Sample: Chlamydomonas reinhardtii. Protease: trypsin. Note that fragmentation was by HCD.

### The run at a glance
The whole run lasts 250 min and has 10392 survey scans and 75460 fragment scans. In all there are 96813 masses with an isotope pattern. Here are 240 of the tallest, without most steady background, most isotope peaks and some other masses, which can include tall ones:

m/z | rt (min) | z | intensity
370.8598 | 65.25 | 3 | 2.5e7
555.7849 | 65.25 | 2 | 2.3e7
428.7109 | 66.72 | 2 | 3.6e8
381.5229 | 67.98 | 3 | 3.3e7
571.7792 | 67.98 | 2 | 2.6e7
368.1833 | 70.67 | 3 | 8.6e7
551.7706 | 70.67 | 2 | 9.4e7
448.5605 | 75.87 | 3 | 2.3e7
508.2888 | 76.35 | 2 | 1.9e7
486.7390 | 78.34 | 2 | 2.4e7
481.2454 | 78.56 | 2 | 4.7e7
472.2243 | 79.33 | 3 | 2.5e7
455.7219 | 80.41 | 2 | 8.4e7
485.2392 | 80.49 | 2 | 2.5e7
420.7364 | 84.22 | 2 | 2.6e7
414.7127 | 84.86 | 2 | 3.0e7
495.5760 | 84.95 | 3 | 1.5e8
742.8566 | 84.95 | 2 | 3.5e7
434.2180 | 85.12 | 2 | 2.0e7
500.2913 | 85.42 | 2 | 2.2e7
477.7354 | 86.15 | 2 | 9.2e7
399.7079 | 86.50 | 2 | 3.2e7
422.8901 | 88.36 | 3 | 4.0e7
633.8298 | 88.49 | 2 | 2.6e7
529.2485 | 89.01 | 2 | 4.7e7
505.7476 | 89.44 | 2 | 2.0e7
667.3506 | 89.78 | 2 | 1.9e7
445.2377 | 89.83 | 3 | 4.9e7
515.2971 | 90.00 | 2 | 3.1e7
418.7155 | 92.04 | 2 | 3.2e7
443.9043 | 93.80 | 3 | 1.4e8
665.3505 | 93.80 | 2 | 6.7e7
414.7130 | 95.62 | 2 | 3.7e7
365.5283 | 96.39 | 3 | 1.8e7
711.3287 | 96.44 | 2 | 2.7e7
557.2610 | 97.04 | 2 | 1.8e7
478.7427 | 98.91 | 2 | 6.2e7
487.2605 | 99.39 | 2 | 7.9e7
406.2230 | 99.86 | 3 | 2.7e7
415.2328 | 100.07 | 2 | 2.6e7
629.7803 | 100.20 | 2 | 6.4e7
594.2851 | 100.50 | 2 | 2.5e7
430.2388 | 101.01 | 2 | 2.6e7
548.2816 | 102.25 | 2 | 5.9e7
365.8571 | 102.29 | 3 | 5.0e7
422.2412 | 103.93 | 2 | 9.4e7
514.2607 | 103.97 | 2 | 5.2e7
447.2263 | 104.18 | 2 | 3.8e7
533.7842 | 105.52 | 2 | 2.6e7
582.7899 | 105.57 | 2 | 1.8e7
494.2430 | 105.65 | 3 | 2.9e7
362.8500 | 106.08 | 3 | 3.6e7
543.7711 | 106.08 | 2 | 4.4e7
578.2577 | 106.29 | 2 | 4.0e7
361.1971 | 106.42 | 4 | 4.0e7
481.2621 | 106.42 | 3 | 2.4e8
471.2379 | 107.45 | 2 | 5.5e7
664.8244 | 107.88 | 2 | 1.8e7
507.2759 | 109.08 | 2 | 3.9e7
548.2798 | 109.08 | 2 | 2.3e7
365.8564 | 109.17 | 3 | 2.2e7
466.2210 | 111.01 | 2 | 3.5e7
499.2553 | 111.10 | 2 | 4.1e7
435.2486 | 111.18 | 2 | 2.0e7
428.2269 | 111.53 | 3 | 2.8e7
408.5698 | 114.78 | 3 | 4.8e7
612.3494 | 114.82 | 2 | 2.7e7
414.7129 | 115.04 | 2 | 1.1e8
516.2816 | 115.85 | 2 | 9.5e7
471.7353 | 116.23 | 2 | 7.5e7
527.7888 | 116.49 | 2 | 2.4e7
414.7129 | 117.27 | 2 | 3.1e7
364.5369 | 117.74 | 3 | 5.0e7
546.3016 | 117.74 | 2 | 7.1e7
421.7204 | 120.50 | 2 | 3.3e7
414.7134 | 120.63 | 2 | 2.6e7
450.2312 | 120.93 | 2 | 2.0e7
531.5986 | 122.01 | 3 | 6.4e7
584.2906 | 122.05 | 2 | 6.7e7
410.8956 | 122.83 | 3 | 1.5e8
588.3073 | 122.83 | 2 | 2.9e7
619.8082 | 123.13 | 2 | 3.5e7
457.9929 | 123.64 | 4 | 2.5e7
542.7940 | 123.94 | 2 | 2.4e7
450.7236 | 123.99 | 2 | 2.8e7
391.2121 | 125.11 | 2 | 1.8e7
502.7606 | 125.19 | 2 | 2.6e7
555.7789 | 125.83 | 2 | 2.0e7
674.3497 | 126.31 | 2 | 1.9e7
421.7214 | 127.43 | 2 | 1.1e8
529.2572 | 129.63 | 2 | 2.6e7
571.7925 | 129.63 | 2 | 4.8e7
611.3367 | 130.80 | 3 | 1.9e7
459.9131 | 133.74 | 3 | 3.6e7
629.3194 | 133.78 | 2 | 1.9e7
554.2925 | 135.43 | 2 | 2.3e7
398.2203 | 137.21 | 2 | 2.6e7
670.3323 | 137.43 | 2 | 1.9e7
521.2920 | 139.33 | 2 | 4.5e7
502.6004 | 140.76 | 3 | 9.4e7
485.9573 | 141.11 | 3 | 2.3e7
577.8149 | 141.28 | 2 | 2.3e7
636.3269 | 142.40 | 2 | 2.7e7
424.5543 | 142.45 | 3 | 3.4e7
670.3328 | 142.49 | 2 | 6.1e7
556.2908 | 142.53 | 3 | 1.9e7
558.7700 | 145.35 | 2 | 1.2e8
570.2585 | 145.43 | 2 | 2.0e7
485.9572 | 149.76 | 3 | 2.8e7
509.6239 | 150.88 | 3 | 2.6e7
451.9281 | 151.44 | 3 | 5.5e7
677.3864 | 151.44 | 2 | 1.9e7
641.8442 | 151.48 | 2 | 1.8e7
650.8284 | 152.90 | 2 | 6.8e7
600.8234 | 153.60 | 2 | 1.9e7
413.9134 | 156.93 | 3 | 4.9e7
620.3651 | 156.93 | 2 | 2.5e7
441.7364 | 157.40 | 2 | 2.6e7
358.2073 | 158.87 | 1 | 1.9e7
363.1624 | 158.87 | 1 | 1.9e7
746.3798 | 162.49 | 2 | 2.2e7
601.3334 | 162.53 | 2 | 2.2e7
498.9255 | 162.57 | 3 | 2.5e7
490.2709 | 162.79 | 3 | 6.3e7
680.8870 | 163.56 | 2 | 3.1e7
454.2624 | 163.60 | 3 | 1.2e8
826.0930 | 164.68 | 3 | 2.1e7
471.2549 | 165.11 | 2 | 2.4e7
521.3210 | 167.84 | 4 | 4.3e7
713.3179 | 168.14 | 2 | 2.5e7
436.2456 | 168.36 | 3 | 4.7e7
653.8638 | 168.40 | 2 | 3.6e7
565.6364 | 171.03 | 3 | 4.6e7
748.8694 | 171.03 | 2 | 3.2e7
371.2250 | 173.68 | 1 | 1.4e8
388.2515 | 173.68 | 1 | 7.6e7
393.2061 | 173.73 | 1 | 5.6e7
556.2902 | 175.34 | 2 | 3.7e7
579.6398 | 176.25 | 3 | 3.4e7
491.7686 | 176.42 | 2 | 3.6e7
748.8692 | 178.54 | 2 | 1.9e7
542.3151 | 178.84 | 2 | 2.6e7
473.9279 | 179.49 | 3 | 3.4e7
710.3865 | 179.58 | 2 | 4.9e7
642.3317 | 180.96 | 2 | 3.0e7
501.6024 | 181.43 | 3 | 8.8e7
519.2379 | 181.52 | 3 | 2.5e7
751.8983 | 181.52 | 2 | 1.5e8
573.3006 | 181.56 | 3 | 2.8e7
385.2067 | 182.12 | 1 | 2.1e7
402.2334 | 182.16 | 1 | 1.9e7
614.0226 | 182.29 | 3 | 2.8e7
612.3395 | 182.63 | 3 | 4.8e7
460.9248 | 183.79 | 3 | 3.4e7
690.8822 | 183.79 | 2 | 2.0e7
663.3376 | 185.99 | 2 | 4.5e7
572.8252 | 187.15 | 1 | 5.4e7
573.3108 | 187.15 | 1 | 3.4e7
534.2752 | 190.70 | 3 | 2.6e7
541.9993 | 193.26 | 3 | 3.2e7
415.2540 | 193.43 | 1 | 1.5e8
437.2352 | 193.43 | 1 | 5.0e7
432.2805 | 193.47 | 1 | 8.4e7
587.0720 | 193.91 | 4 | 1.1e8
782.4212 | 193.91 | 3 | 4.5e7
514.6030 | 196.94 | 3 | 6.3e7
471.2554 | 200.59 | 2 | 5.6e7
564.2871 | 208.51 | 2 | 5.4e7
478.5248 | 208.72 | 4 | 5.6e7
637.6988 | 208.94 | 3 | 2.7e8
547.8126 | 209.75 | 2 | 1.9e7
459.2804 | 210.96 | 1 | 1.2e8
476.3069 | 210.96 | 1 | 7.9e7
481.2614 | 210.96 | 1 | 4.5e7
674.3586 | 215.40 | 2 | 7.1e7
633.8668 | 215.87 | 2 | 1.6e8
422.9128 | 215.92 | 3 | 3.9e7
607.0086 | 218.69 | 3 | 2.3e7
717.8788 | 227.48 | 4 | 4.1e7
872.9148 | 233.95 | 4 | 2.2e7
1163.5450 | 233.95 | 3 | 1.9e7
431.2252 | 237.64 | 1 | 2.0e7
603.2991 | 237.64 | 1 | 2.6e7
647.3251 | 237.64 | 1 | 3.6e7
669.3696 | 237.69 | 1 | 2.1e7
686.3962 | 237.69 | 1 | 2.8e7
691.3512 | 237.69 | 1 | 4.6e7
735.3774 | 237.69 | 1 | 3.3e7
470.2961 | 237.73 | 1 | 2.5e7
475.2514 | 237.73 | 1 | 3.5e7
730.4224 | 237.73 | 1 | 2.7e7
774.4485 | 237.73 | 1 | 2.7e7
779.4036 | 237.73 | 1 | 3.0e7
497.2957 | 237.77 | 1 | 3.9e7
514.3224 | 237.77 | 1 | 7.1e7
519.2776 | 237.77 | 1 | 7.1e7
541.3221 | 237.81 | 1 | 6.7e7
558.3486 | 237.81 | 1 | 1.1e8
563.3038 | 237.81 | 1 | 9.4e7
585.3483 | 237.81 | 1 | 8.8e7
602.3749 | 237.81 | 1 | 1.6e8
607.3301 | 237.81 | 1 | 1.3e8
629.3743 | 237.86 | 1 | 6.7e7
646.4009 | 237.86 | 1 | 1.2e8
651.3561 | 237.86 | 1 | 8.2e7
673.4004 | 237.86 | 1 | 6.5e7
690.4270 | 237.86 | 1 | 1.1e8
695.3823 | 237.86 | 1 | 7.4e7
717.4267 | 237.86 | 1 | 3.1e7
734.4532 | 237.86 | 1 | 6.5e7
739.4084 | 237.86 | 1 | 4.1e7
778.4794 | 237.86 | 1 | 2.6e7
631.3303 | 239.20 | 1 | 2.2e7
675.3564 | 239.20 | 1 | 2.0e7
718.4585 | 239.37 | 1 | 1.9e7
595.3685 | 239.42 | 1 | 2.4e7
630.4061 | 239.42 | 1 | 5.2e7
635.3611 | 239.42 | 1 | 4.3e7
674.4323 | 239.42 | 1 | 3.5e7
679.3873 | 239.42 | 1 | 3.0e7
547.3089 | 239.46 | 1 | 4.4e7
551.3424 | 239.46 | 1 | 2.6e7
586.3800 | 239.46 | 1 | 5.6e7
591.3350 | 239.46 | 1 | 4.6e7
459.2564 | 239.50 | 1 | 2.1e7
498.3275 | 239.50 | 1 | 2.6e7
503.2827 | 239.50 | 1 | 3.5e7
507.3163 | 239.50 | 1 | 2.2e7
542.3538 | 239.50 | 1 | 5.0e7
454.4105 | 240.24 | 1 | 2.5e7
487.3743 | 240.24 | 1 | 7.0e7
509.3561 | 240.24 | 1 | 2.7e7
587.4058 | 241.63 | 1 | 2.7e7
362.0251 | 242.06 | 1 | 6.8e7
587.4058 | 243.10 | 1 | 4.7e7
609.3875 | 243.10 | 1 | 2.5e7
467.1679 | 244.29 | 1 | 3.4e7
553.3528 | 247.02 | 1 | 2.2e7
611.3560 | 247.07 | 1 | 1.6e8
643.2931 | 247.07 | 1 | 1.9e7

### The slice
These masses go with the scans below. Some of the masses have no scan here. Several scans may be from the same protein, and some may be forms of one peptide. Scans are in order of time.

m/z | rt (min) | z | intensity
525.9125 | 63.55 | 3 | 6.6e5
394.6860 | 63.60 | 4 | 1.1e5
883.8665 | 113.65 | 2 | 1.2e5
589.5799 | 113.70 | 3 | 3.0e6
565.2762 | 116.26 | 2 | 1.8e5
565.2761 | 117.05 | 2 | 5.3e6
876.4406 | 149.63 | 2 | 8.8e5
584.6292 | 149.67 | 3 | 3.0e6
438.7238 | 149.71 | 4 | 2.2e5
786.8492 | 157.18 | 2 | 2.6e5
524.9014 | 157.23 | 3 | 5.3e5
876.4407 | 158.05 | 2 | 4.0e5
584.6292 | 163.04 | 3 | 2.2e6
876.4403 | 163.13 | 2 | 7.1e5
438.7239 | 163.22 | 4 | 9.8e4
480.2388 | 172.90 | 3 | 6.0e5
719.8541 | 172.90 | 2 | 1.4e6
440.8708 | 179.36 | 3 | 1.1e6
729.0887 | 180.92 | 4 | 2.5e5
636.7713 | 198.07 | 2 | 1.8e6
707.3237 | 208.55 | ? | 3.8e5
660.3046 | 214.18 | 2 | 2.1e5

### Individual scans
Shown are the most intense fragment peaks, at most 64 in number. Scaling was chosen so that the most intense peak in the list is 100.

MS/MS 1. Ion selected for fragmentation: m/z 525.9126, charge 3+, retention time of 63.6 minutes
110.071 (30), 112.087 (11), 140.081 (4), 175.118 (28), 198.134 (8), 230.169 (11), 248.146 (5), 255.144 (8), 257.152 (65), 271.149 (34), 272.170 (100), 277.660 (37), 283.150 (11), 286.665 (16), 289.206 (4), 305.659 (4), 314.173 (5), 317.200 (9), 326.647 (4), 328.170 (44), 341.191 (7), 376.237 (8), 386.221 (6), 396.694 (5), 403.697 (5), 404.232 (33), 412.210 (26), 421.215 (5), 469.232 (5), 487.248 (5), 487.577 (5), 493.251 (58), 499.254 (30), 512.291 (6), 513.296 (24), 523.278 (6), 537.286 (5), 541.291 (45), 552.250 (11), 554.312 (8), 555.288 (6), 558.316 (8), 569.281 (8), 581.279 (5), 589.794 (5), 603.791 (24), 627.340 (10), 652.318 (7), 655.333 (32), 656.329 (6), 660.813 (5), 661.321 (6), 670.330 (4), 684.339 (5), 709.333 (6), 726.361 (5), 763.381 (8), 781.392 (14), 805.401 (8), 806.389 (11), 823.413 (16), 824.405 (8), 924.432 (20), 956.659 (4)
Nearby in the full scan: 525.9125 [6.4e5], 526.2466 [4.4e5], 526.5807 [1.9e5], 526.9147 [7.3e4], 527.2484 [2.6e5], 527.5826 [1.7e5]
Labelled peaks:
110.07 H immonium
112.09 R-NH3 immonium
175.12 y1
230.17 cleaved tag
255.14 y2-NH3
271.15 b3^2
272.17 y2
277.66 y5-H3PO4^2
289.21 a1
317.20 b1
326.65 y5^2
328.17 b4^2
341.19 y3-H3PO4
376.24 a2
386.22 b2-H2O
396.69 b6-NH3^2
404.23 b2
412.21 y8-H3PO4^2
469.23 y9-H3PO4^2
493.25 precursor-H3PO4^3
513.30 a3
523.28 b3-H2O
541.29 b3
554.31 y5-H3PO4
569.28 b9^2
581.28 y11-H3PO4^2
603.79 b10-H3PO4^2
627.34 a4
652.32 b11-H3PO4^2
655.33 b4
726.36 y7-H3PO4
823.41 y8-H3PO4
924.43 b7
Peptide: (+229.16)-SSHNPGDGRS(+79.97)PR
Reliability: 99%

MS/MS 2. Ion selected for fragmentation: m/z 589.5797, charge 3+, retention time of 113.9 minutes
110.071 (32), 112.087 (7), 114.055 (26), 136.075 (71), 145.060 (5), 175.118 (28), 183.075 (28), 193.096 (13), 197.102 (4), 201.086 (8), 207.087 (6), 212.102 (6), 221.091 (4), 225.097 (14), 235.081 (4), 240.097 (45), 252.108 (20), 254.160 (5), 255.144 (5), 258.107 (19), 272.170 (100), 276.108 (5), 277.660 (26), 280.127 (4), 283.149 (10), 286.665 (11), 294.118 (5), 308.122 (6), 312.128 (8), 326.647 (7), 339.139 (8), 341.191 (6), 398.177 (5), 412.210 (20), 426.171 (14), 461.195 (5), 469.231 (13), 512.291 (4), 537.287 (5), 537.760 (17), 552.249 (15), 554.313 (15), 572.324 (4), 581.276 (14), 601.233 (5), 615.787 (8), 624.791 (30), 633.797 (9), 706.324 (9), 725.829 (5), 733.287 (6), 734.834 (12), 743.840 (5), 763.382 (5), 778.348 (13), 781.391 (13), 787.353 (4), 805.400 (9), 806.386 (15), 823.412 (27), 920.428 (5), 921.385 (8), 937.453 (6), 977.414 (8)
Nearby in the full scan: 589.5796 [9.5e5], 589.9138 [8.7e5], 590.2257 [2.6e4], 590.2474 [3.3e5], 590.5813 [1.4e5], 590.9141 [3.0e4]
Compared with scan 1, the neutral mass is about 191.00 Da heavier. Shared peaks include that scan's y1, y2 and y5^2.
Labelled peaks:
110.07 H immonium
112.09 R-NH3 immonium
114.06 b1
136.08 Y immonium
145.06 int(SG)
175.12 y1
183.08 b2-H2O
193.10 int(GY-CO)
197.10 int(SH-CO)
201.09 b2
207.09 int(SH-H2O)
212.10 int(NP)
221.09 int(GY)
225.10 int(SH)
240.10 b3-H2O
252.11 int(HN)
254.16 y2-H2O
255.14 y2-NH3
258.11 b3
272.17 y2
277.66 y5-H3PO4^2
294.12 int(SSH-H2O)
308.12 int(SGY)
312.13 int(SSH)
326.65 y5^2
339.14 int(SHN)
341.19 y3-H3PO4
412.21 y8-H3PO4^2
426.17 int(SSHN)
461.20 y8^2
469.23 y9-H3PO4^2
537.76 y10-H3PO4^2
554.31 y5-H3PO4
581.28 y11-H3PO4^2
624.79 y12-H3PO4^2
706.32 y13-H3PO4^2
734.83 y14-H3PO4^2
778.35 y15-H3PO4^2
823.41 y8-H3PO4
921.39 y8
937.45 y9-H3PO4
Peptide: (+42.01)-ASGYSSHNPGDGRS(+79.97)PR
Reliability: 99%

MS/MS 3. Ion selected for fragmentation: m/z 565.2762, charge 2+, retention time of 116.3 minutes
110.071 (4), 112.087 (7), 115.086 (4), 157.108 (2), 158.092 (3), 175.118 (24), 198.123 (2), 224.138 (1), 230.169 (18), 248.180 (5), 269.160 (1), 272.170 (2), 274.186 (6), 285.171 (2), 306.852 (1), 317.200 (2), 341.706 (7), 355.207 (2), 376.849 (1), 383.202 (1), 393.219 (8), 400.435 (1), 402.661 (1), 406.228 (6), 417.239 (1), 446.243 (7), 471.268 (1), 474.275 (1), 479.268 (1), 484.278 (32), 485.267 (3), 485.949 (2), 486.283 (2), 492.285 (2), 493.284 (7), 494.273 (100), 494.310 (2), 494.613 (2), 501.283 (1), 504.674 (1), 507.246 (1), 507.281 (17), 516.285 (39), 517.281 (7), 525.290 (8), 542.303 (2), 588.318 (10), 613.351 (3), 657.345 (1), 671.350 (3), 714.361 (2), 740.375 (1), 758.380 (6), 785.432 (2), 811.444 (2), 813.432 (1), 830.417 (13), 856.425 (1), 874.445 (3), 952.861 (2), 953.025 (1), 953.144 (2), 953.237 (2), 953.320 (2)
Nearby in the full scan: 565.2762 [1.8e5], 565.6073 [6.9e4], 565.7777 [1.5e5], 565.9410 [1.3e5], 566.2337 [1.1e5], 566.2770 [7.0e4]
Labelled peaks:
112.09 R-NH3 immonium
157.11 y1-H2O
158.09 y1-NH3
175.12 y1
230.17 cleaved tag
274.19 y2
317.20 b1
446.24 b2
516.29 precursor-H3PO4^2
517.28 b3
588.32 b4
671.35 b5-H2O
758.38 b6-H3PO4
Peptide: (+229.16)-SEAATS(+79.97)VR
Reliability: 55%
Could also be: (+229.16)-SEAAT(+79.97)SVR 40%
These differ only in where the modification sits.

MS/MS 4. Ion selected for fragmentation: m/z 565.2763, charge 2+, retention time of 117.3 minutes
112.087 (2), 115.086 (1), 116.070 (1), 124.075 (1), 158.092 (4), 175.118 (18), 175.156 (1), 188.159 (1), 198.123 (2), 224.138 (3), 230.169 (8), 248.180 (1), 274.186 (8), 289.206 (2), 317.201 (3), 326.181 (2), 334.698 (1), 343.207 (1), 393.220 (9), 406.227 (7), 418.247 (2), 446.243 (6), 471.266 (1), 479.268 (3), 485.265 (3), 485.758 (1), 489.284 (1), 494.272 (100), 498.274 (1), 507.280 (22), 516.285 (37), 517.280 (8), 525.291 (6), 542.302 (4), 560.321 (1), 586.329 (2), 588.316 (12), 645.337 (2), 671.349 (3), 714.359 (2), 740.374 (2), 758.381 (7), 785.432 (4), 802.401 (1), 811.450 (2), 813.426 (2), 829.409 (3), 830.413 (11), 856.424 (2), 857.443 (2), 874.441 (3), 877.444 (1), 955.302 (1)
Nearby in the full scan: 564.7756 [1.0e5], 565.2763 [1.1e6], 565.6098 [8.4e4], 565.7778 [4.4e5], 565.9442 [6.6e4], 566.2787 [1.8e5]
Labelled peaks:
112.09 R-NH3 immonium
158.09 y1-NH3
175.12 y1
230.17 cleaved tag
274.19 y2
289.21 a1
317.20 b1
343.21 y3-H3PO4
418.25 a2
446.24 b2
489.28 a3
516.29 precursor-H3PO4^2
517.28 b3
560.32 a4
586.33 y6-H3PO4
588.32 b4
671.35 b5-H2O
758.38 b6-H3PO4
Peptide: (+229.16)-SEAATS(+79.97)VR
Reliability: 90%
Could also be: (+229.16)-SEAAT(+79.97)SVR 10%
These differ only in where the modification sits.

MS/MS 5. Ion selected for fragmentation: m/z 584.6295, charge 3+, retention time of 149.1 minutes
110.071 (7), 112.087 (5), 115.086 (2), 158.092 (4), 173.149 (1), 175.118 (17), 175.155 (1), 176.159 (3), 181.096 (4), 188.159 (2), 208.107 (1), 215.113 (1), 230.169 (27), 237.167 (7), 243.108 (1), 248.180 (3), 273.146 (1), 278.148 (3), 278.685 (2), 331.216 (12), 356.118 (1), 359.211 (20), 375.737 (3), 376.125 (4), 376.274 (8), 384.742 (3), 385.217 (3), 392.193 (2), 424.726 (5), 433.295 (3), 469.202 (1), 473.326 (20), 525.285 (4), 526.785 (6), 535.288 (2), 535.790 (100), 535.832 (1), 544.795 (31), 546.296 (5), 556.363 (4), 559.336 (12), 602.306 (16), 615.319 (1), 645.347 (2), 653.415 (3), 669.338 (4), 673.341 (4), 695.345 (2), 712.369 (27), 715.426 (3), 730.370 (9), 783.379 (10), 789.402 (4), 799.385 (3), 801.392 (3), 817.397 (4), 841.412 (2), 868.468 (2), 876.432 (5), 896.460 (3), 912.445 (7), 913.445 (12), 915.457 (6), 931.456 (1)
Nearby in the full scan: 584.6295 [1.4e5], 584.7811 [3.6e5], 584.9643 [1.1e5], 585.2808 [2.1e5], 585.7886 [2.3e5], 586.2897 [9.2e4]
Labelled peaks:
230.17 cleaved tag
237.17 y2^2
243.11 int(GGGA)
278.69 y3-H3PO4^2
375.74 y5-H3PO4^2
376.13 int(PPT(+79.97))
376.27 y1
424.73 y5^2
473.33 y2
556.36 y3-H3PO4
602.31 b6
645.35 a7
653.42 y4-H3PO4
673.34 b7
730.37 b8
789.40 a9
799.39 b9-H2O
817.40 b9
876.43 precursor^2
Peptide: (+229.16)-GGSGGGAGSSPPT(+79.97)PK(+229.16)
Reliability: 95%

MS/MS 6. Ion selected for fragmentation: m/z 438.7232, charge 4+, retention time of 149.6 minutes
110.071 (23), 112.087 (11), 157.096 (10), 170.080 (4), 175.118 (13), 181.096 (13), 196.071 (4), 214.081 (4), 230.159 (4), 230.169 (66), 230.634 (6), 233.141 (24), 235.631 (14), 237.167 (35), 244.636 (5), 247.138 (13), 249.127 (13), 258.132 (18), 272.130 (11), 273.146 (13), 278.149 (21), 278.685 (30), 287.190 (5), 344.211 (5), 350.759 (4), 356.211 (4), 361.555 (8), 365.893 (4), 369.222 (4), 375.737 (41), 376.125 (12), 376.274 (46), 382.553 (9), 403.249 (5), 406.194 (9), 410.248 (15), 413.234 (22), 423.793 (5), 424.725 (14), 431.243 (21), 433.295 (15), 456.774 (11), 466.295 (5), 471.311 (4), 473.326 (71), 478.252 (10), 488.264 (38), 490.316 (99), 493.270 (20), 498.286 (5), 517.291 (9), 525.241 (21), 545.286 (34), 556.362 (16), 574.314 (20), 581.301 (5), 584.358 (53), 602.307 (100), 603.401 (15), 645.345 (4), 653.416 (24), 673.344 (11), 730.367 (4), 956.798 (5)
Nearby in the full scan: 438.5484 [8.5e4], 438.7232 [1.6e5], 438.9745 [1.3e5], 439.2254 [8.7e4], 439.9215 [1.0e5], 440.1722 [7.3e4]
The same neutral mass as scan 5, in a different charge state and at about the same time. The peaks in common include that scan's b6, b7, b8, y1, y2, y2^2 and y5^2.
Labelled peaks:
230.17 cleaved tag
237.17 y2^2
278.69 y3-H3PO4^2
287.19 b1
344.21 b2
375.74 y5-H3PO4^2
376.13 int(PPT(+79.97))
376.27 y1
403.25 a3
413.23 b3-H2O
424.73 y5^2
431.24 b3
473.33 y2
488.26 b4
517.29 a5
545.29 b5
556.36 y3-H3PO4
574.31 a6
602.31 b6
645.35 a7
653.42 y4-H3PO4
673.34 b7
730.37 b8
Peptide: (+229.16)-GGSGGGAGSSPPT(+79.97)PK(+229.16)
Reliability: 99%

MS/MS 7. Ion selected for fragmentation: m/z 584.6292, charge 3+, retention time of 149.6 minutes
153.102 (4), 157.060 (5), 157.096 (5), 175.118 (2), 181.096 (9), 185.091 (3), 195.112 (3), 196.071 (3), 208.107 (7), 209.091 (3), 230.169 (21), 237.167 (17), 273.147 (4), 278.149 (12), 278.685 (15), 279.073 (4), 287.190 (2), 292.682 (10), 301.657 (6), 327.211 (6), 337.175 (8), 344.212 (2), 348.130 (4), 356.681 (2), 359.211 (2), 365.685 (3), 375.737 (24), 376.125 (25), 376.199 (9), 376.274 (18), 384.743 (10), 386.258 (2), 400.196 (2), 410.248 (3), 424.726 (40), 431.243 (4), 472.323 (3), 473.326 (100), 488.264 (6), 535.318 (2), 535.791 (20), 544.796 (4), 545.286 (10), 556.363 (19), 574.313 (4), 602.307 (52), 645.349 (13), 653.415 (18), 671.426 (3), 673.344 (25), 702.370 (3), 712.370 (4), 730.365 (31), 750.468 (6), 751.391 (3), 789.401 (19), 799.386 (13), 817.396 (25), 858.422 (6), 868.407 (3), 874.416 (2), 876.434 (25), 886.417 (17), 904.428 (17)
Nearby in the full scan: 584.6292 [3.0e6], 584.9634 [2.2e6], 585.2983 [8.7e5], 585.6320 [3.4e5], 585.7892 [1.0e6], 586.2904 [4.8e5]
The same precursor as scan 5. Shared peaks include scan 5's b6, b7, b8, b9, y1, y2, y2^2 and y5^2.
Labelled peaks:
157.10 int(SP-CO)
185.09 int(SP)
195.11 int(PP)
230.17 cleaved tag
237.17 y2^2
278.69 y3-H3PO4^2
279.07 int(PT(+79.97))
287.19 b1
327.21 y4-H3PO4^2
344.21 b2
375.74 y5-H3PO4^2
376.13 int(PPT(+79.97))
376.20 y4^2
376.27 y1
424.73 y5^2
431.24 b3
473.33 y2
488.26 b4
545.29 b5
556.36 y3-H3PO4
574.31 a6
602.31 b6
645.35 a7
653.42 y4-H3PO4
673.34 b7
702.37 a8
730.37 b8
750.47 y5-H3PO4
751.39 y4
789.40 a9
799.39 b9-H2O
817.40 b9
876.43 precursor^2
886.42 b10-H2O
904.43 b10
Peptide: (+229.16)-GGSGGGAGSSPPT(+79.97)PK(+229.16)
Reliability: 99%

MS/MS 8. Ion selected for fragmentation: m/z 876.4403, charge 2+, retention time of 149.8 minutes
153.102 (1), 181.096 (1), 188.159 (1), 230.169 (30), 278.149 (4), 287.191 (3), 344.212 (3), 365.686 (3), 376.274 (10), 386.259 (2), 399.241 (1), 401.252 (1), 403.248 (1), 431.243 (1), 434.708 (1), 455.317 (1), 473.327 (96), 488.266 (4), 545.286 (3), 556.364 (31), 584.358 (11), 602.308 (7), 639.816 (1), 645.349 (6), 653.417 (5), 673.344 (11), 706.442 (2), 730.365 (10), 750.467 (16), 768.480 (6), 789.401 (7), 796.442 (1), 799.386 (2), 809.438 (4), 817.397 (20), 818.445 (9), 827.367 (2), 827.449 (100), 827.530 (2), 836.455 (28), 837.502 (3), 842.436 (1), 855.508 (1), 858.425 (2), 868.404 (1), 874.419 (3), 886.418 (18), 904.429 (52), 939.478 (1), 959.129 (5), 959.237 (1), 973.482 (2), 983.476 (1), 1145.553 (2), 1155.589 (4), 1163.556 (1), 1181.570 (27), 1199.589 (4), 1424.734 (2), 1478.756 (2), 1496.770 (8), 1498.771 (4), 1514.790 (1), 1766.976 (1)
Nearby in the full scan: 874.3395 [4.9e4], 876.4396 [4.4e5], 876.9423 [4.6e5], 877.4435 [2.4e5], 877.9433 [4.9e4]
Same neutral mass as scan 7, at another charge and at about the same time. The peaks in common include that scan's b5, b6, b7, b8, b9, b10, y1 and y2.
Labelled peaks:
230.17 cleaved tag
287.19 b1
344.21 b2
376.27 y1
403.25 a3
431.24 b3
455.32 y2-H2O
473.33 y2
488.27 b4
545.29 b5
556.36 y3-H3PO4
602.31 b6
645.35 a7
653.42 y4-H3PO4
673.34 b7
730.37 b8
750.47 y5-H3PO4
789.40 a9
799.39 b9-H2O
817.40 b9
827.45 precursor-H3PO4^2
837.50 y6-H3PO4
886.42 b10-H2O
904.43 b10
983.48 b11-H2O
1181.57 b13-H3PO4
Peptide: (+229.16)-GGSGGGAGSSPPT(+79.97)PK(+229.16)
Reliability: 99%

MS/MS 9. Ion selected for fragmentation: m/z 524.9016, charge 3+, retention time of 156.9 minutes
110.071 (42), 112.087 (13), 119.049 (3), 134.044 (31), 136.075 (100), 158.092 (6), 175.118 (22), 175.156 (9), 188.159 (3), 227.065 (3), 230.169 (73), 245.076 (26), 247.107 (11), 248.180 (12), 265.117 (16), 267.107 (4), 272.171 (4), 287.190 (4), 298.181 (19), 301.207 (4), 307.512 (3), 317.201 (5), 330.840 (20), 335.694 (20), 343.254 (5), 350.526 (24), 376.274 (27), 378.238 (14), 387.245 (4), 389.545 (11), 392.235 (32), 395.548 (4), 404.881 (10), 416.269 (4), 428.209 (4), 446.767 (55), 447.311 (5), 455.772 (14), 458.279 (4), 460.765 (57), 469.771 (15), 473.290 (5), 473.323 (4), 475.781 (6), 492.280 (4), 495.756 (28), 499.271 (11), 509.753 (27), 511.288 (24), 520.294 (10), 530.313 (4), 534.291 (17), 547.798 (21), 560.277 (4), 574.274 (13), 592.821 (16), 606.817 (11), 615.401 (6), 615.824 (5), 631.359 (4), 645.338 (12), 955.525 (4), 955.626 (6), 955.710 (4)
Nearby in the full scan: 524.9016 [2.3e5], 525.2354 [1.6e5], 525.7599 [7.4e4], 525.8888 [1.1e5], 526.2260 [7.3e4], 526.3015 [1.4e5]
Labelled peaks:
110.07 H immonium
112.09 R-NH3 immonium
134.04 y1
136.08 Y immonium
230.17 cleaved tag
245.08 y2-H2O
317.20 b1
335.69 b5-H3PO4^2
392.24 b6-H3PO4^2
460.77 b7-H3PO4^2
509.75 b7^2
574.27 b8^2
606.82 b9-H3PO4^2
Peptide: (+229.16)-SGRAS(+79.97)LHEYED
Reliability: 95%

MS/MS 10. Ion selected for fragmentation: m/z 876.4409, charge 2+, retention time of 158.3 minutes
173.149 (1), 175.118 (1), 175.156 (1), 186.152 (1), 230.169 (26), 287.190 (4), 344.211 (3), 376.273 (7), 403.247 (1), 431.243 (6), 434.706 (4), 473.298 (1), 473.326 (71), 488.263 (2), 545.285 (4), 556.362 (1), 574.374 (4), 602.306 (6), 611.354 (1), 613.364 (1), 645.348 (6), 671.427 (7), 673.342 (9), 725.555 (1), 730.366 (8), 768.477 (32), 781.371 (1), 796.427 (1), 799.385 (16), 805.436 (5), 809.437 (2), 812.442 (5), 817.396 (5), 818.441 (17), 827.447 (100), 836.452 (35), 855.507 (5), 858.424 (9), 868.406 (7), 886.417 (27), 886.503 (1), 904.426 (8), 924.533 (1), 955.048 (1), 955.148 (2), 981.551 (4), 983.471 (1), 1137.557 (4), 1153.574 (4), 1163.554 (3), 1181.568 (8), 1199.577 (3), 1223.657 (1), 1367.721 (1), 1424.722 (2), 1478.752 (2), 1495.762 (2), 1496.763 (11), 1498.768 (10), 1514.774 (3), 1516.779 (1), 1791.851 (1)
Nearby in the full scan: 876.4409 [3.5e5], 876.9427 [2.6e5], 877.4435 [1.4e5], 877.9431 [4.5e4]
The same neutral mass as scan 5, at another charge, but 9 min later. A modification may sit on another residue here, which would move the fragments between the two sites. Shared peaks include that scan's b6, b7, b8, b9, y1 and y2.
Labelled peaks:
230.17 cleaved tag
287.19 b1
344.21 b2
376.27 y1
403.25 a3
431.24 b3
473.33 y2
488.26 b4
545.29 b5
556.36 y3-H2O
574.37 y3
602.31 b6
645.35 a7
671.43 y4
673.34 b7
730.37 b8
768.48 y5
799.39 b9-H2O
817.40 b9
827.45 precursor-H3PO4^2
886.42 b10-H3PO4
924.53 y7-H3PO4
981.55 y8-H3PO4
983.47 b11-H3PO4
1181.57 b13-H3PO4
1223.66 y12-H3PO4
Peptide: (+229.16)-GGSGGGAGSS(+79.97)PPTPK(+229.16)
Reliability: 55%
Could also be: (+229.16)-GGSGGGAGS(+79.97)SPPTPK(+229.16) 45%
These differ only in where the modification sits.

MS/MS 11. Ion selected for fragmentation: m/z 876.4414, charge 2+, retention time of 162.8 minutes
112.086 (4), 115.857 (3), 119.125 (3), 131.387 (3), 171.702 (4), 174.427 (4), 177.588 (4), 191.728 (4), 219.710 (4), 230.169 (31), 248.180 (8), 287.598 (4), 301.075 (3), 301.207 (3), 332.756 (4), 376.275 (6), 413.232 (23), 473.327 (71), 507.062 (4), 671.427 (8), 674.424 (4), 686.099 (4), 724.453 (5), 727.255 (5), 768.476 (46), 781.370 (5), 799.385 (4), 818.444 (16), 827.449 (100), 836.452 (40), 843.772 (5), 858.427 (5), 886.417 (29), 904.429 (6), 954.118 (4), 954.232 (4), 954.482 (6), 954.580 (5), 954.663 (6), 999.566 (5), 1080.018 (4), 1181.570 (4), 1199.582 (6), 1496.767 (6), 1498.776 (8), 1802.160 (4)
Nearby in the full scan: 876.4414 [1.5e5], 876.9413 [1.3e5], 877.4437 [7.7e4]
Labelled peaks:
230.17 cleaved tag
376.28 y1
413.23 b3-H3PO4
473.33 y2
671.43 y4
768.48 y5
799.39 b9-H3PO4
827.45 precursor-H3PO4^2
886.42 b10-H3PO4
999.57 y8
1181.57 b13-H3PO4
Peptide: (+229.16)-GGS(+79.97)GGGAGSSPPTPK(+229.16)
Reliability: 98%

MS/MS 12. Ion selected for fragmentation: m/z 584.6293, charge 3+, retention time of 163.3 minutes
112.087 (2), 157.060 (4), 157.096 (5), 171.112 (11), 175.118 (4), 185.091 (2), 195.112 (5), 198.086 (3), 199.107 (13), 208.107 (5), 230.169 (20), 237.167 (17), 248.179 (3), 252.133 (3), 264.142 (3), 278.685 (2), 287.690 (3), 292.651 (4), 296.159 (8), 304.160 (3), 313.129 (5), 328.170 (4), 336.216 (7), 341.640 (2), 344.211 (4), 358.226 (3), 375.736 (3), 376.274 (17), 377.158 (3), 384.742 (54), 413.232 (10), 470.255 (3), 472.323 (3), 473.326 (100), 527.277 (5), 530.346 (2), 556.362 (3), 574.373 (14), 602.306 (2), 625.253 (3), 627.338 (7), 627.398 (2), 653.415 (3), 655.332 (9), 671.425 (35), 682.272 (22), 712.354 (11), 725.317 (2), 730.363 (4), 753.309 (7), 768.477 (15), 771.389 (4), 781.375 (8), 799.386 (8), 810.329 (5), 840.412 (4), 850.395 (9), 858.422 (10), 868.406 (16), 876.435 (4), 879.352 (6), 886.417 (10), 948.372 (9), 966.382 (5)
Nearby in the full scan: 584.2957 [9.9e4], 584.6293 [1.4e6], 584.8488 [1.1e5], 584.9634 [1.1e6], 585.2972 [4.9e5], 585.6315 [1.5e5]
The same neutral mass as scan 8, at another charge, but 14 min later. A modification may sit on another residue here, which would move the fragments between the two sites. The peaks in common include scan 8's b2, y1 and y2.
Labelled peaks:
157.10 int(SP-CO)
171.11 int(PT-CO)
185.09 int(SP)
195.11 int(PP)
199.11 int(PT)
230.17 cleaved tag
237.17 y2^2
278.69 y3-H2O^2
287.69 y3^2
296.16 int(PPT)
336.22 y4^2
344.21 b2
375.74 y5-H2O^2
376.27 y1
384.74 y5^2
413.23 b3-H3PO4
470.26 b4-H3PO4
473.33 y2
527.28 b5-H3PO4
556.36 y3-H2O
574.37 y3
625.25 b5
653.42 y4-H2O
655.33 b7-H3PO4
671.43 y4
682.27 b6
712.35 b8-H3PO4
725.32 a7
753.31 b7
768.48 y5
799.39 b9-H3PO4
810.33 b8
876.44 precursor^2
879.35 b9-H2O
886.42 b10-H3PO4
966.38 b10-H2O
Peptide: (+229.16)-GGS(+79.97)GGGAGSSPPTPK(+229.16)
Reliability: 99%

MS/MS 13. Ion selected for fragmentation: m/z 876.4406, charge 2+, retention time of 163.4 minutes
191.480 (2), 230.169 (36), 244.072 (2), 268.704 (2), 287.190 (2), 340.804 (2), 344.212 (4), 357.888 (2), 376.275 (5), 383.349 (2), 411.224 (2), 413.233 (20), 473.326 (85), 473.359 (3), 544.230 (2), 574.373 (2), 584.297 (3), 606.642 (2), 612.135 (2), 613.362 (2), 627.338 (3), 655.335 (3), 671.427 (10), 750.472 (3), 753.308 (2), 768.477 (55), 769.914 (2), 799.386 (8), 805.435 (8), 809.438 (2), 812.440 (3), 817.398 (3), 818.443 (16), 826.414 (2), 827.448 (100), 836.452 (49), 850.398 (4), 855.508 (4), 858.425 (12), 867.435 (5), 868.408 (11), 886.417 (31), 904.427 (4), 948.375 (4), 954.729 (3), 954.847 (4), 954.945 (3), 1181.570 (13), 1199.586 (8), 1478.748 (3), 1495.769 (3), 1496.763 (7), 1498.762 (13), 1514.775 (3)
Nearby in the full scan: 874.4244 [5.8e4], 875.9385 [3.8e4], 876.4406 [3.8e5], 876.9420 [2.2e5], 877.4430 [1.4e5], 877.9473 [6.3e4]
Same neutral mass as scan 12, at another charge and at about the same time. Shared peaks include scan 12's b2, b7, y1, y2, y3, y4 and y5.
Labelled peaks:
230.17 cleaved tag
287.19 b1
344.21 b2
376.28 y1
413.23 b3-H3PO4
473.33 y2
574.37 y3
584.30 b6-H3PO4
655.34 b7-H3PO4
671.43 y4
750.47 y5-H2O
753.31 b7
768.48 y5
799.39 b9-H3PO4
827.45 precursor-H3PO4^2
855.51 y6
867.44 precursor-H2O^2
886.42 b10-H3PO4
1181.57 b13-H3PO4
Peptide: (+229.16)-GGS(+79.97)GGGAGSSPPTPK(+229.16)
Reliability: 99%

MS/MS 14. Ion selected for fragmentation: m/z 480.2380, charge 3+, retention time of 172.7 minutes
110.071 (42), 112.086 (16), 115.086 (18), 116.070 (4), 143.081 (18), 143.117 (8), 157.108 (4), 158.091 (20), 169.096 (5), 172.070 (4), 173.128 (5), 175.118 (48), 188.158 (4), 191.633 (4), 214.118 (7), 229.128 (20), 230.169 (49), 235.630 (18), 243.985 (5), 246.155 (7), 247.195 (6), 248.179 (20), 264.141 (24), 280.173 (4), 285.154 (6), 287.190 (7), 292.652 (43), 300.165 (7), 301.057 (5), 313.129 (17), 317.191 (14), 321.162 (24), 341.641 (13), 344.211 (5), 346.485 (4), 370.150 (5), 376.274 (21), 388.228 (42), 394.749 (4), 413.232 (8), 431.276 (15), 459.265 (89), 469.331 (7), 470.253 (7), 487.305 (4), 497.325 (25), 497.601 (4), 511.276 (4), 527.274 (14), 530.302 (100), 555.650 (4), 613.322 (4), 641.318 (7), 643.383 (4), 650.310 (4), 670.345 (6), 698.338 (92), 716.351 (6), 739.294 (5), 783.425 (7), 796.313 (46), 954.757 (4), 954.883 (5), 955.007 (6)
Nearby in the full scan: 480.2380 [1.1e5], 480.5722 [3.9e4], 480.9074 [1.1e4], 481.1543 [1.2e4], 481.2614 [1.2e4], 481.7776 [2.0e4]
Labelled peaks:
112.09 R-NH3 immonium
115.09 int(AA-CO)
143.08 int(AA)
157.11 y1-H2O
158.09 y1-NH3
172.07 int(GGG)
175.12 y1
214.12 int(AAA)
229.13 y2-NH3
230.17 cleaved tag
246.16 y2
285.15 int(GGGL)
287.19 b1
300.17 y3-NH3
317.19 y3
344.21 b2
388.23 y4
413.23 b3-H3PO4
459.27 y5
470.25 b4-H3PO4
527.27 b5-H3PO4
530.30 y6
641.32 b7-H3PO4
643.38 y7
698.34 b8-H3PO4
739.29 b7
796.31 b8
Peptide: (+229.16)-GGS(+79.97)GGGGGLAAAAAR
Reliability: 99%

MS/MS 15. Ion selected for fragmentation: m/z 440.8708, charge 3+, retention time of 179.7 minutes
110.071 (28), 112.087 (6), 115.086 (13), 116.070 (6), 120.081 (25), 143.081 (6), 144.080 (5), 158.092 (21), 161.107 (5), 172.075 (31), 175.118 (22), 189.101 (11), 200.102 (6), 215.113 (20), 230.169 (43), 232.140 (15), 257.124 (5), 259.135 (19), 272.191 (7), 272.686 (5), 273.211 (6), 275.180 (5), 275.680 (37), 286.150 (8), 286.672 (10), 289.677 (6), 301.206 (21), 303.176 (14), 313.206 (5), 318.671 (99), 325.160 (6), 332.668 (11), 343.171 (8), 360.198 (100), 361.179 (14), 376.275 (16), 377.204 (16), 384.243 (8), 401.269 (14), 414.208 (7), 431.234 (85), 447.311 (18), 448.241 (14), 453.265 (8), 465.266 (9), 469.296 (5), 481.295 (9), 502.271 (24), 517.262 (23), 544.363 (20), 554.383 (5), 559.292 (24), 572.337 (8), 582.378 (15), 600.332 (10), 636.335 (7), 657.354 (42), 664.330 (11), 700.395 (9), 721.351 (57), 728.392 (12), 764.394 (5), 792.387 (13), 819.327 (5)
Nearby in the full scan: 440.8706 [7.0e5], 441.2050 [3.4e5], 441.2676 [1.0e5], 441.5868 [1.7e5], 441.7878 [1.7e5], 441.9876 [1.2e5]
Labelled peaks:
112.09 R-NH3 immonium
115.09 int(AA-CO)
120.08 F immonium
143.08 int(AA)
158.09 y1-NH3
175.12 y1
200.10 int(GAA)
215.11 y2-NH3
230.17 cleaved tag
232.14 y2
257.12 int(GAAG)
286.15 y3-NH3
303.18 y3
343.17 y4-NH3
360.20 y4
377.20 b1
384.24 b2-CH4SO
414.21 y5-NH3
431.23 y5
448.24 b2
502.27 y6
517.26 b3-H3PO4
559.29 y7
664.33 b4-H3PO4
721.35 b5-H3PO4
792.39 b6-H3PO4
819.33 b5
Peptide: (+229.16)-M(+15.99)AS(+79.97)FGAAGAGR
Reliability: 99%

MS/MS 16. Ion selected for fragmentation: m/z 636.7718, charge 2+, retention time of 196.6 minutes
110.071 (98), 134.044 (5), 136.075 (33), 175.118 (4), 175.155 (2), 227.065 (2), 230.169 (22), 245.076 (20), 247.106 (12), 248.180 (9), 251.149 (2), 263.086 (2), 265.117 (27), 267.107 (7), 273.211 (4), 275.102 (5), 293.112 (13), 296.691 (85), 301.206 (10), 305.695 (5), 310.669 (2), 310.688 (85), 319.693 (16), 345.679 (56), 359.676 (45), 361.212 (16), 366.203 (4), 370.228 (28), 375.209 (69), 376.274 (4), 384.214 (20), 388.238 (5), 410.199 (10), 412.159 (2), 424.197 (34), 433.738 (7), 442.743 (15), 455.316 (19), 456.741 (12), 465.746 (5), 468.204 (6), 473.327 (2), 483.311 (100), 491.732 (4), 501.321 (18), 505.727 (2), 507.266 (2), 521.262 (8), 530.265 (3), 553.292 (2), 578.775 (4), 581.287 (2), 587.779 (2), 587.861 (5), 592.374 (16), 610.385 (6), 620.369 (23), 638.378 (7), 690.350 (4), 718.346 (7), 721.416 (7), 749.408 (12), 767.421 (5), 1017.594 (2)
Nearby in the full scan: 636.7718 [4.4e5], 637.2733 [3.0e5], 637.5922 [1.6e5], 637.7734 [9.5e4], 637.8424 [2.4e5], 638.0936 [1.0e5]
Against scan 9, this peptide measures about 300.15 Da lighter. Recurring here: scan 9's y1. Shifted by that mass, divided by the ion's charge: scan 9's b7^2 to 359.68 (b4^2 here), b8^2 to 424.20 (b5^2 here).
Labelled peaks:
110.07 H immonium
134.04 y1
136.08 Y immonium
230.17 cleaved tag
245.08 y2-H2O
251.15 int(LH)
263.09 y2
265.12 int(EY-CO)
267.11 int(HE)
273.21 a1
275.10 int(EY-H2O)
293.11 int(EY)
301.21 b1
310.69 b4-H3PO4^2
359.68 b4^2
370.23 b2-H3PO4
375.21 b5-H3PO4^2
424.20 b5^2
456.74 b6-H3PO4^2
468.20 b2
483.31 b3-H3PO4
505.73 b6^2
521.26 b7-H3PO4^2
553.29 a3
581.29 b3
587.78 precursor-H3PO4^2
620.37 b4-H3PO4
690.35 a4
718.35 b4
749.41 b5-H3PO4
Peptide: (+229.16)-AS(+79.97)LHEYED
Reliability: 99%

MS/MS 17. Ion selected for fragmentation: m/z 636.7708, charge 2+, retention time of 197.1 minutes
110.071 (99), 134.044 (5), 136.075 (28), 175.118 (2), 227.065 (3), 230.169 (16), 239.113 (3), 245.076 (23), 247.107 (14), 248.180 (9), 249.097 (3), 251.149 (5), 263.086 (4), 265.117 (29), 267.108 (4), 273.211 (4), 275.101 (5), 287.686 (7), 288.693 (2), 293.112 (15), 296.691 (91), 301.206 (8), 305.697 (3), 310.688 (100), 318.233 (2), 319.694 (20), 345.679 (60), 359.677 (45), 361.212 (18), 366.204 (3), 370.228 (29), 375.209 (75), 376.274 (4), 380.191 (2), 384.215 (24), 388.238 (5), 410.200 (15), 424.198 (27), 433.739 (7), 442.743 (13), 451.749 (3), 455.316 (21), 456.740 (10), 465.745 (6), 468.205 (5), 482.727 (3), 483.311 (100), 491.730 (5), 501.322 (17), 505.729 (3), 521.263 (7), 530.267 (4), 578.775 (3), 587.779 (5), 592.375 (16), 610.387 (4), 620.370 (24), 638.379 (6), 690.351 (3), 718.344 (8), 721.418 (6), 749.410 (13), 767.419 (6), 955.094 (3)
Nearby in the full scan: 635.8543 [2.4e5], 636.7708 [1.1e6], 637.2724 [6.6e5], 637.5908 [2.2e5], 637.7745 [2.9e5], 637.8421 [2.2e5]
The same precursor as scan 16. The peaks in common include that scan's b1, b2, b4, b4^2, b5^2, b6^2, y1 and y2.
Labelled peaks:
110.07 H immonium
134.04 y1
136.08 Y immonium
230.17 cleaved tag
239.11 int(HE-CO)
245.08 y2-H2O
249.10 int(HE-H2O)
251.15 int(LH)
263.09 y2
265.12 int(EY-CO)
267.11 int(HE)
273.21 a1
275.10 int(EY-H2O)
293.11 int(EY)
301.21 b1
310.69 b4-H3PO4^2
359.68 b4^2
370.23 b2-H3PO4
375.21 b5-H3PO4^2
380.19 int(LHE)
424.20 b5^2
456.74 b6-H3PO4^2
468.21 b2
483.31 b3-H3PO4
505.73 b6^2
521.26 b7-H3PO4^2
587.78 precursor-H3PO4^2
620.37 b4-H3PO4
690.35 a4
718.34 b4
749.41 b5-H3PO4
Peptide: (+229.16)-AS(+79.97)LHEYED
Reliability: 99%

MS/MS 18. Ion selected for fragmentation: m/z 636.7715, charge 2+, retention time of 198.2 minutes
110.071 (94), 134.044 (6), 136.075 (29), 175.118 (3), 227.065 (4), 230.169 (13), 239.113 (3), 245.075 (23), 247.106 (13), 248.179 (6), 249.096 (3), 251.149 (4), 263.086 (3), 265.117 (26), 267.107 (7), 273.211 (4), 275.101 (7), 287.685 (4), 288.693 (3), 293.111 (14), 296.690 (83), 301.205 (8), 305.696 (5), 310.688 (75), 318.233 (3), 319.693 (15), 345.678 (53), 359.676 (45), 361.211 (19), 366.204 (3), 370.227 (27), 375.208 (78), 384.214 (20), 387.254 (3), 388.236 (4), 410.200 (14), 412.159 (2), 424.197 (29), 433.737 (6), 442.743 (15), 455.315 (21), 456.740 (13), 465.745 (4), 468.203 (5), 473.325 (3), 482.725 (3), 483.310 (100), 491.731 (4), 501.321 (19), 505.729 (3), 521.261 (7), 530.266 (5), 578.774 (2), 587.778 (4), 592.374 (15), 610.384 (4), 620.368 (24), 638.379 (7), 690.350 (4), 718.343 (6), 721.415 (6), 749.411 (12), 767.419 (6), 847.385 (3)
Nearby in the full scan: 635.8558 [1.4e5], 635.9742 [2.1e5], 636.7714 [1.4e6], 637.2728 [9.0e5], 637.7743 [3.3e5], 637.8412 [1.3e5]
The same precursor as scan 16, but 2 min later. Recurring here: that scan's b1, b2, b4, b4^2, b5^2, b6^2, y1 and y2.
Labelled peaks:
110.07 H immonium
134.04 y1
136.08 Y immonium
230.17 cleaved tag
239.11 int(HE-CO)
245.08 y2-H2O
249.10 int(HE-H2O)
251.15 int(LH)
263.09 y2
265.12 int(EY-CO)
267.11 int(HE)
273.21 a1
275.10 int(EY-H2O)
293.11 int(EY)
301.21 b1
310.69 b4-H3PO4^2
359.68 b4^2
370.23 b2-H3PO4
375.21 b5-H3PO4^2
424.20 b5^2
456.74 b6-H3PO4^2
468.20 b2
483.31 b3-H3PO4
505.73 b6^2
521.26 b7-H3PO4^2
587.78 precursor-H3PO4^2
620.37 b4-H3PO4
690.35 a4
718.34 b4
749.41 b5-H3PO4
847.39 b5
Peptide: (+229.16)-AS(+79.97)LHEYED
Reliability: 99%

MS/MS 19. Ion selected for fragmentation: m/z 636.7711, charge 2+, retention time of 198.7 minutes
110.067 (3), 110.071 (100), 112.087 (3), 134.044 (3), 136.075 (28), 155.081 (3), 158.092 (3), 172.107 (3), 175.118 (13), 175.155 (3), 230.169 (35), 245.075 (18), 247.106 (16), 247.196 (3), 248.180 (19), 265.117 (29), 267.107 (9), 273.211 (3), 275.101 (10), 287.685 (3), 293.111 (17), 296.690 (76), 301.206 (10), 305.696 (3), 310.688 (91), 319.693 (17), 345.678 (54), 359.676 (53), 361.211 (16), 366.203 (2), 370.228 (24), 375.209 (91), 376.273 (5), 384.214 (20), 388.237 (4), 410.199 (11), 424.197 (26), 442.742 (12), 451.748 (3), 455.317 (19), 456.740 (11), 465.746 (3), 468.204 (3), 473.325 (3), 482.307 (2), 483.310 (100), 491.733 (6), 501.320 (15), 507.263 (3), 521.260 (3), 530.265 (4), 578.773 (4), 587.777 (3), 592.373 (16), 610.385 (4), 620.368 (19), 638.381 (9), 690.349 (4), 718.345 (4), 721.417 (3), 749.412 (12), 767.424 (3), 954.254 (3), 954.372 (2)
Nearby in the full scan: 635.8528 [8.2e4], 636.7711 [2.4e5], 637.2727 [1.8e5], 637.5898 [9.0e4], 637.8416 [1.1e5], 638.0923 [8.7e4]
The same precursor as scan 17, but 2 min later. The peaks in common include that scan's b1, b2, b4, b4^2, b5^2 and y1.
Labelled peaks:
110.07 H immonium
134.04 y1
136.08 Y immonium
230.17 cleaved tag
245.08 y2-H2O
265.12 int(EY-CO)
267.11 int(HE)
273.21 a1
275.10 int(EY-H2O)
293.11 int(EY)
301.21 b1
310.69 b4-H3PO4^2
359.68 b4^2
370.23 b2-H3PO4
375.21 b5-H3PO4^2
424.20 b5^2
456.74 b6-H3PO4^2
468.20 b2
483.31 b3-H3PO4
521.26 b7-H3PO4^2
587.78 precursor-H3PO4^2
620.37 b4-H3PO4
690.35 a4
718.35 b4
749.41 b5-H3PO4
Peptide: (+229.16)-AS(+79.97)LHEYED
Reliability: 98%

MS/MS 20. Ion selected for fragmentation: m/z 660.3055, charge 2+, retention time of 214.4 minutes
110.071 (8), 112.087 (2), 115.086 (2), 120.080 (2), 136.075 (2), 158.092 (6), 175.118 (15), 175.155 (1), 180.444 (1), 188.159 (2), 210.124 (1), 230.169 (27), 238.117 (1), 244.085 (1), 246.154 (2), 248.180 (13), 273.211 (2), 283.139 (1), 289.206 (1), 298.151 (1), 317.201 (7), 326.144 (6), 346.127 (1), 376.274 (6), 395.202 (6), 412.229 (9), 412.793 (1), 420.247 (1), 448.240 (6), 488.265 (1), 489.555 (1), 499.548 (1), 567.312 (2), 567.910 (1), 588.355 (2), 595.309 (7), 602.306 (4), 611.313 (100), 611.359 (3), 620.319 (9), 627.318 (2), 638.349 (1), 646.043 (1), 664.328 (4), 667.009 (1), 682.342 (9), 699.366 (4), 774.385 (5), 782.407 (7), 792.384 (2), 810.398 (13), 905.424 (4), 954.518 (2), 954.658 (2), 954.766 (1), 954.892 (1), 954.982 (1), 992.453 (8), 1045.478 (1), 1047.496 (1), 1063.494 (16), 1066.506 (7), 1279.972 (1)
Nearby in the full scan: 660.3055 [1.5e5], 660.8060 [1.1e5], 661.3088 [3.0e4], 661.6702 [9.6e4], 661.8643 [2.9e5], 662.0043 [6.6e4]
Labelled peaks:
112.09 R-NH3 immonium
120.08 F immonium
158.09 y1-NH3
175.12 y1
230.17 cleaved tag
246.15 y2
289.21 a1
317.20 b1
412.23 y4-H3PO4
420.25 a2
448.24 b2
567.31 a3
595.31 b3
611.31 precursor-H3PO4^2
627.32 y6-H3PO4
664.33 b4-H2O
682.34 b4
774.39 y7-H3PO4
782.41 a5
792.38 b5-H2O
810.40 b5
905.42 y8-H3PO4
Peptide: (+229.16)-SMFSQPS(+79.97)AR
Reliability: 99%

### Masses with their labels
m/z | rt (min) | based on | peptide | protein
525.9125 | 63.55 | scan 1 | (+229.16)-SSHNPGDGRS(+79.97)PR | Uncharacterized protein (A0A2K3CRP4)
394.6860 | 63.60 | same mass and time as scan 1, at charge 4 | (+229.16)-SSHNPGDGRS(+79.97)PR | Uncharacterized protein (A0A2K3CRP4)
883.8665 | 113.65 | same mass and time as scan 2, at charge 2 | (+42.01)-ASGYSSHNPGDGRS(+79.97)PR | Uncharacterized protein (A0A2K3CRP4)
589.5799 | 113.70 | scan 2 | (+42.01)-ASGYSSHNPGDGRS(+79.97)PR | Uncharacterized protein (A0A2K3CRP4)
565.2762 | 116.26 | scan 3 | (+229.16)-SEAATS(+79.97)VR (site uncertain) | Uncharacterized protein (A0A2K3CRP4)
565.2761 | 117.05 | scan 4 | (+229.16)-SEAATS(+79.97)VR (site uncertain) | Uncharacterized protein (A0A2K3CRP4)
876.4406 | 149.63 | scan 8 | (+229.16)-GGSGGGAGSSPPT(+79.97)PK(+229.16) | Uncharacterized protein (A0A2K3CRP4)
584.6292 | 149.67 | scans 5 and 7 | (+229.16)-GGSGGGAGSSPPT(+79.97)PK(+229.16) | Uncharacterized protein (A0A2K3CRP4)
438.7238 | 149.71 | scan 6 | (+229.16)-GGSGGGAGSSPPT(+79.97)PK(+229.16) | Uncharacterized protein (A0A2K3CRP4)
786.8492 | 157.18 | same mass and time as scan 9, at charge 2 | (+229.16)-SGRAS(+79.97)LHEYED | Uncharacterized protein (A0A2K3CRP4)
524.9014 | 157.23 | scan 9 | (+229.16)-SGRAS(+79.97)LHEYED | Uncharacterized protein (A0A2K3CRP4)
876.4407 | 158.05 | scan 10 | (+229.16)-GGSGGGAGSS(+79.97)PPTPK(+229.16) (site uncertain) | Uncharacterized protein (A0A2K3CRP4)
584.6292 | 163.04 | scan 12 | (+229.16)-GGS(+79.97)GGGAGSSPPTPK(+229.16) | Uncharacterized protein (A0A2K3CRP4)
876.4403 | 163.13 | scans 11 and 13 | (+229.16)-GGS(+79.97)GGGAGSSPPTPK(+229.16) | Uncharacterized protein (A0A2K3CRP4)
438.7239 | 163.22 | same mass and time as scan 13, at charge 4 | (+229.16)-GGS(+79.97)GGGAGSSPPTPK(+229.16) | Uncharacterized protein (A0A2K3CRP4)
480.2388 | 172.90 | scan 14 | (+229.16)-GGS(+79.97)GGGGGLAAAAAR | Uncharacterized protein (A0A2K3CRP4)
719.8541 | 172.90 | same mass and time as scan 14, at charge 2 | (+229.16)-GGS(+79.97)GGGGGLAAAAAR | Uncharacterized protein (A0A2K3CRP4)
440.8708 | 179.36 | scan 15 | (+229.16)-M(+15.99)AS(+79.97)FGAAGAGR | Uncharacterized protein (A0A2K3CRP4)
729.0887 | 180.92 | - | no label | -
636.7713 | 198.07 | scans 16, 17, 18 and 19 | (+229.16)-AS(+79.97)LHEYED | Uncharacterized protein (A0A2K3CRP4)
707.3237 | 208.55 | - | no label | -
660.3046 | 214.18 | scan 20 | (+229.16)-SMFSQPS(+79.97)AR | Uncharacterized protein (A0A2K3CRP4)

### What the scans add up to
- Scans 1, 2, 3, 4, 5, 6, 7, 8, 9, 10, 11, 12, 13, 14, 15, 16, 17, 18, 19 and 20: 9 peptides of Uncharacterized protein (CHLRE_17g740261v5, A0A2K3CRP4). These scans cover residues 2-17, 43-51, 91-98, 661-701 and 800-810 of its 810 residues.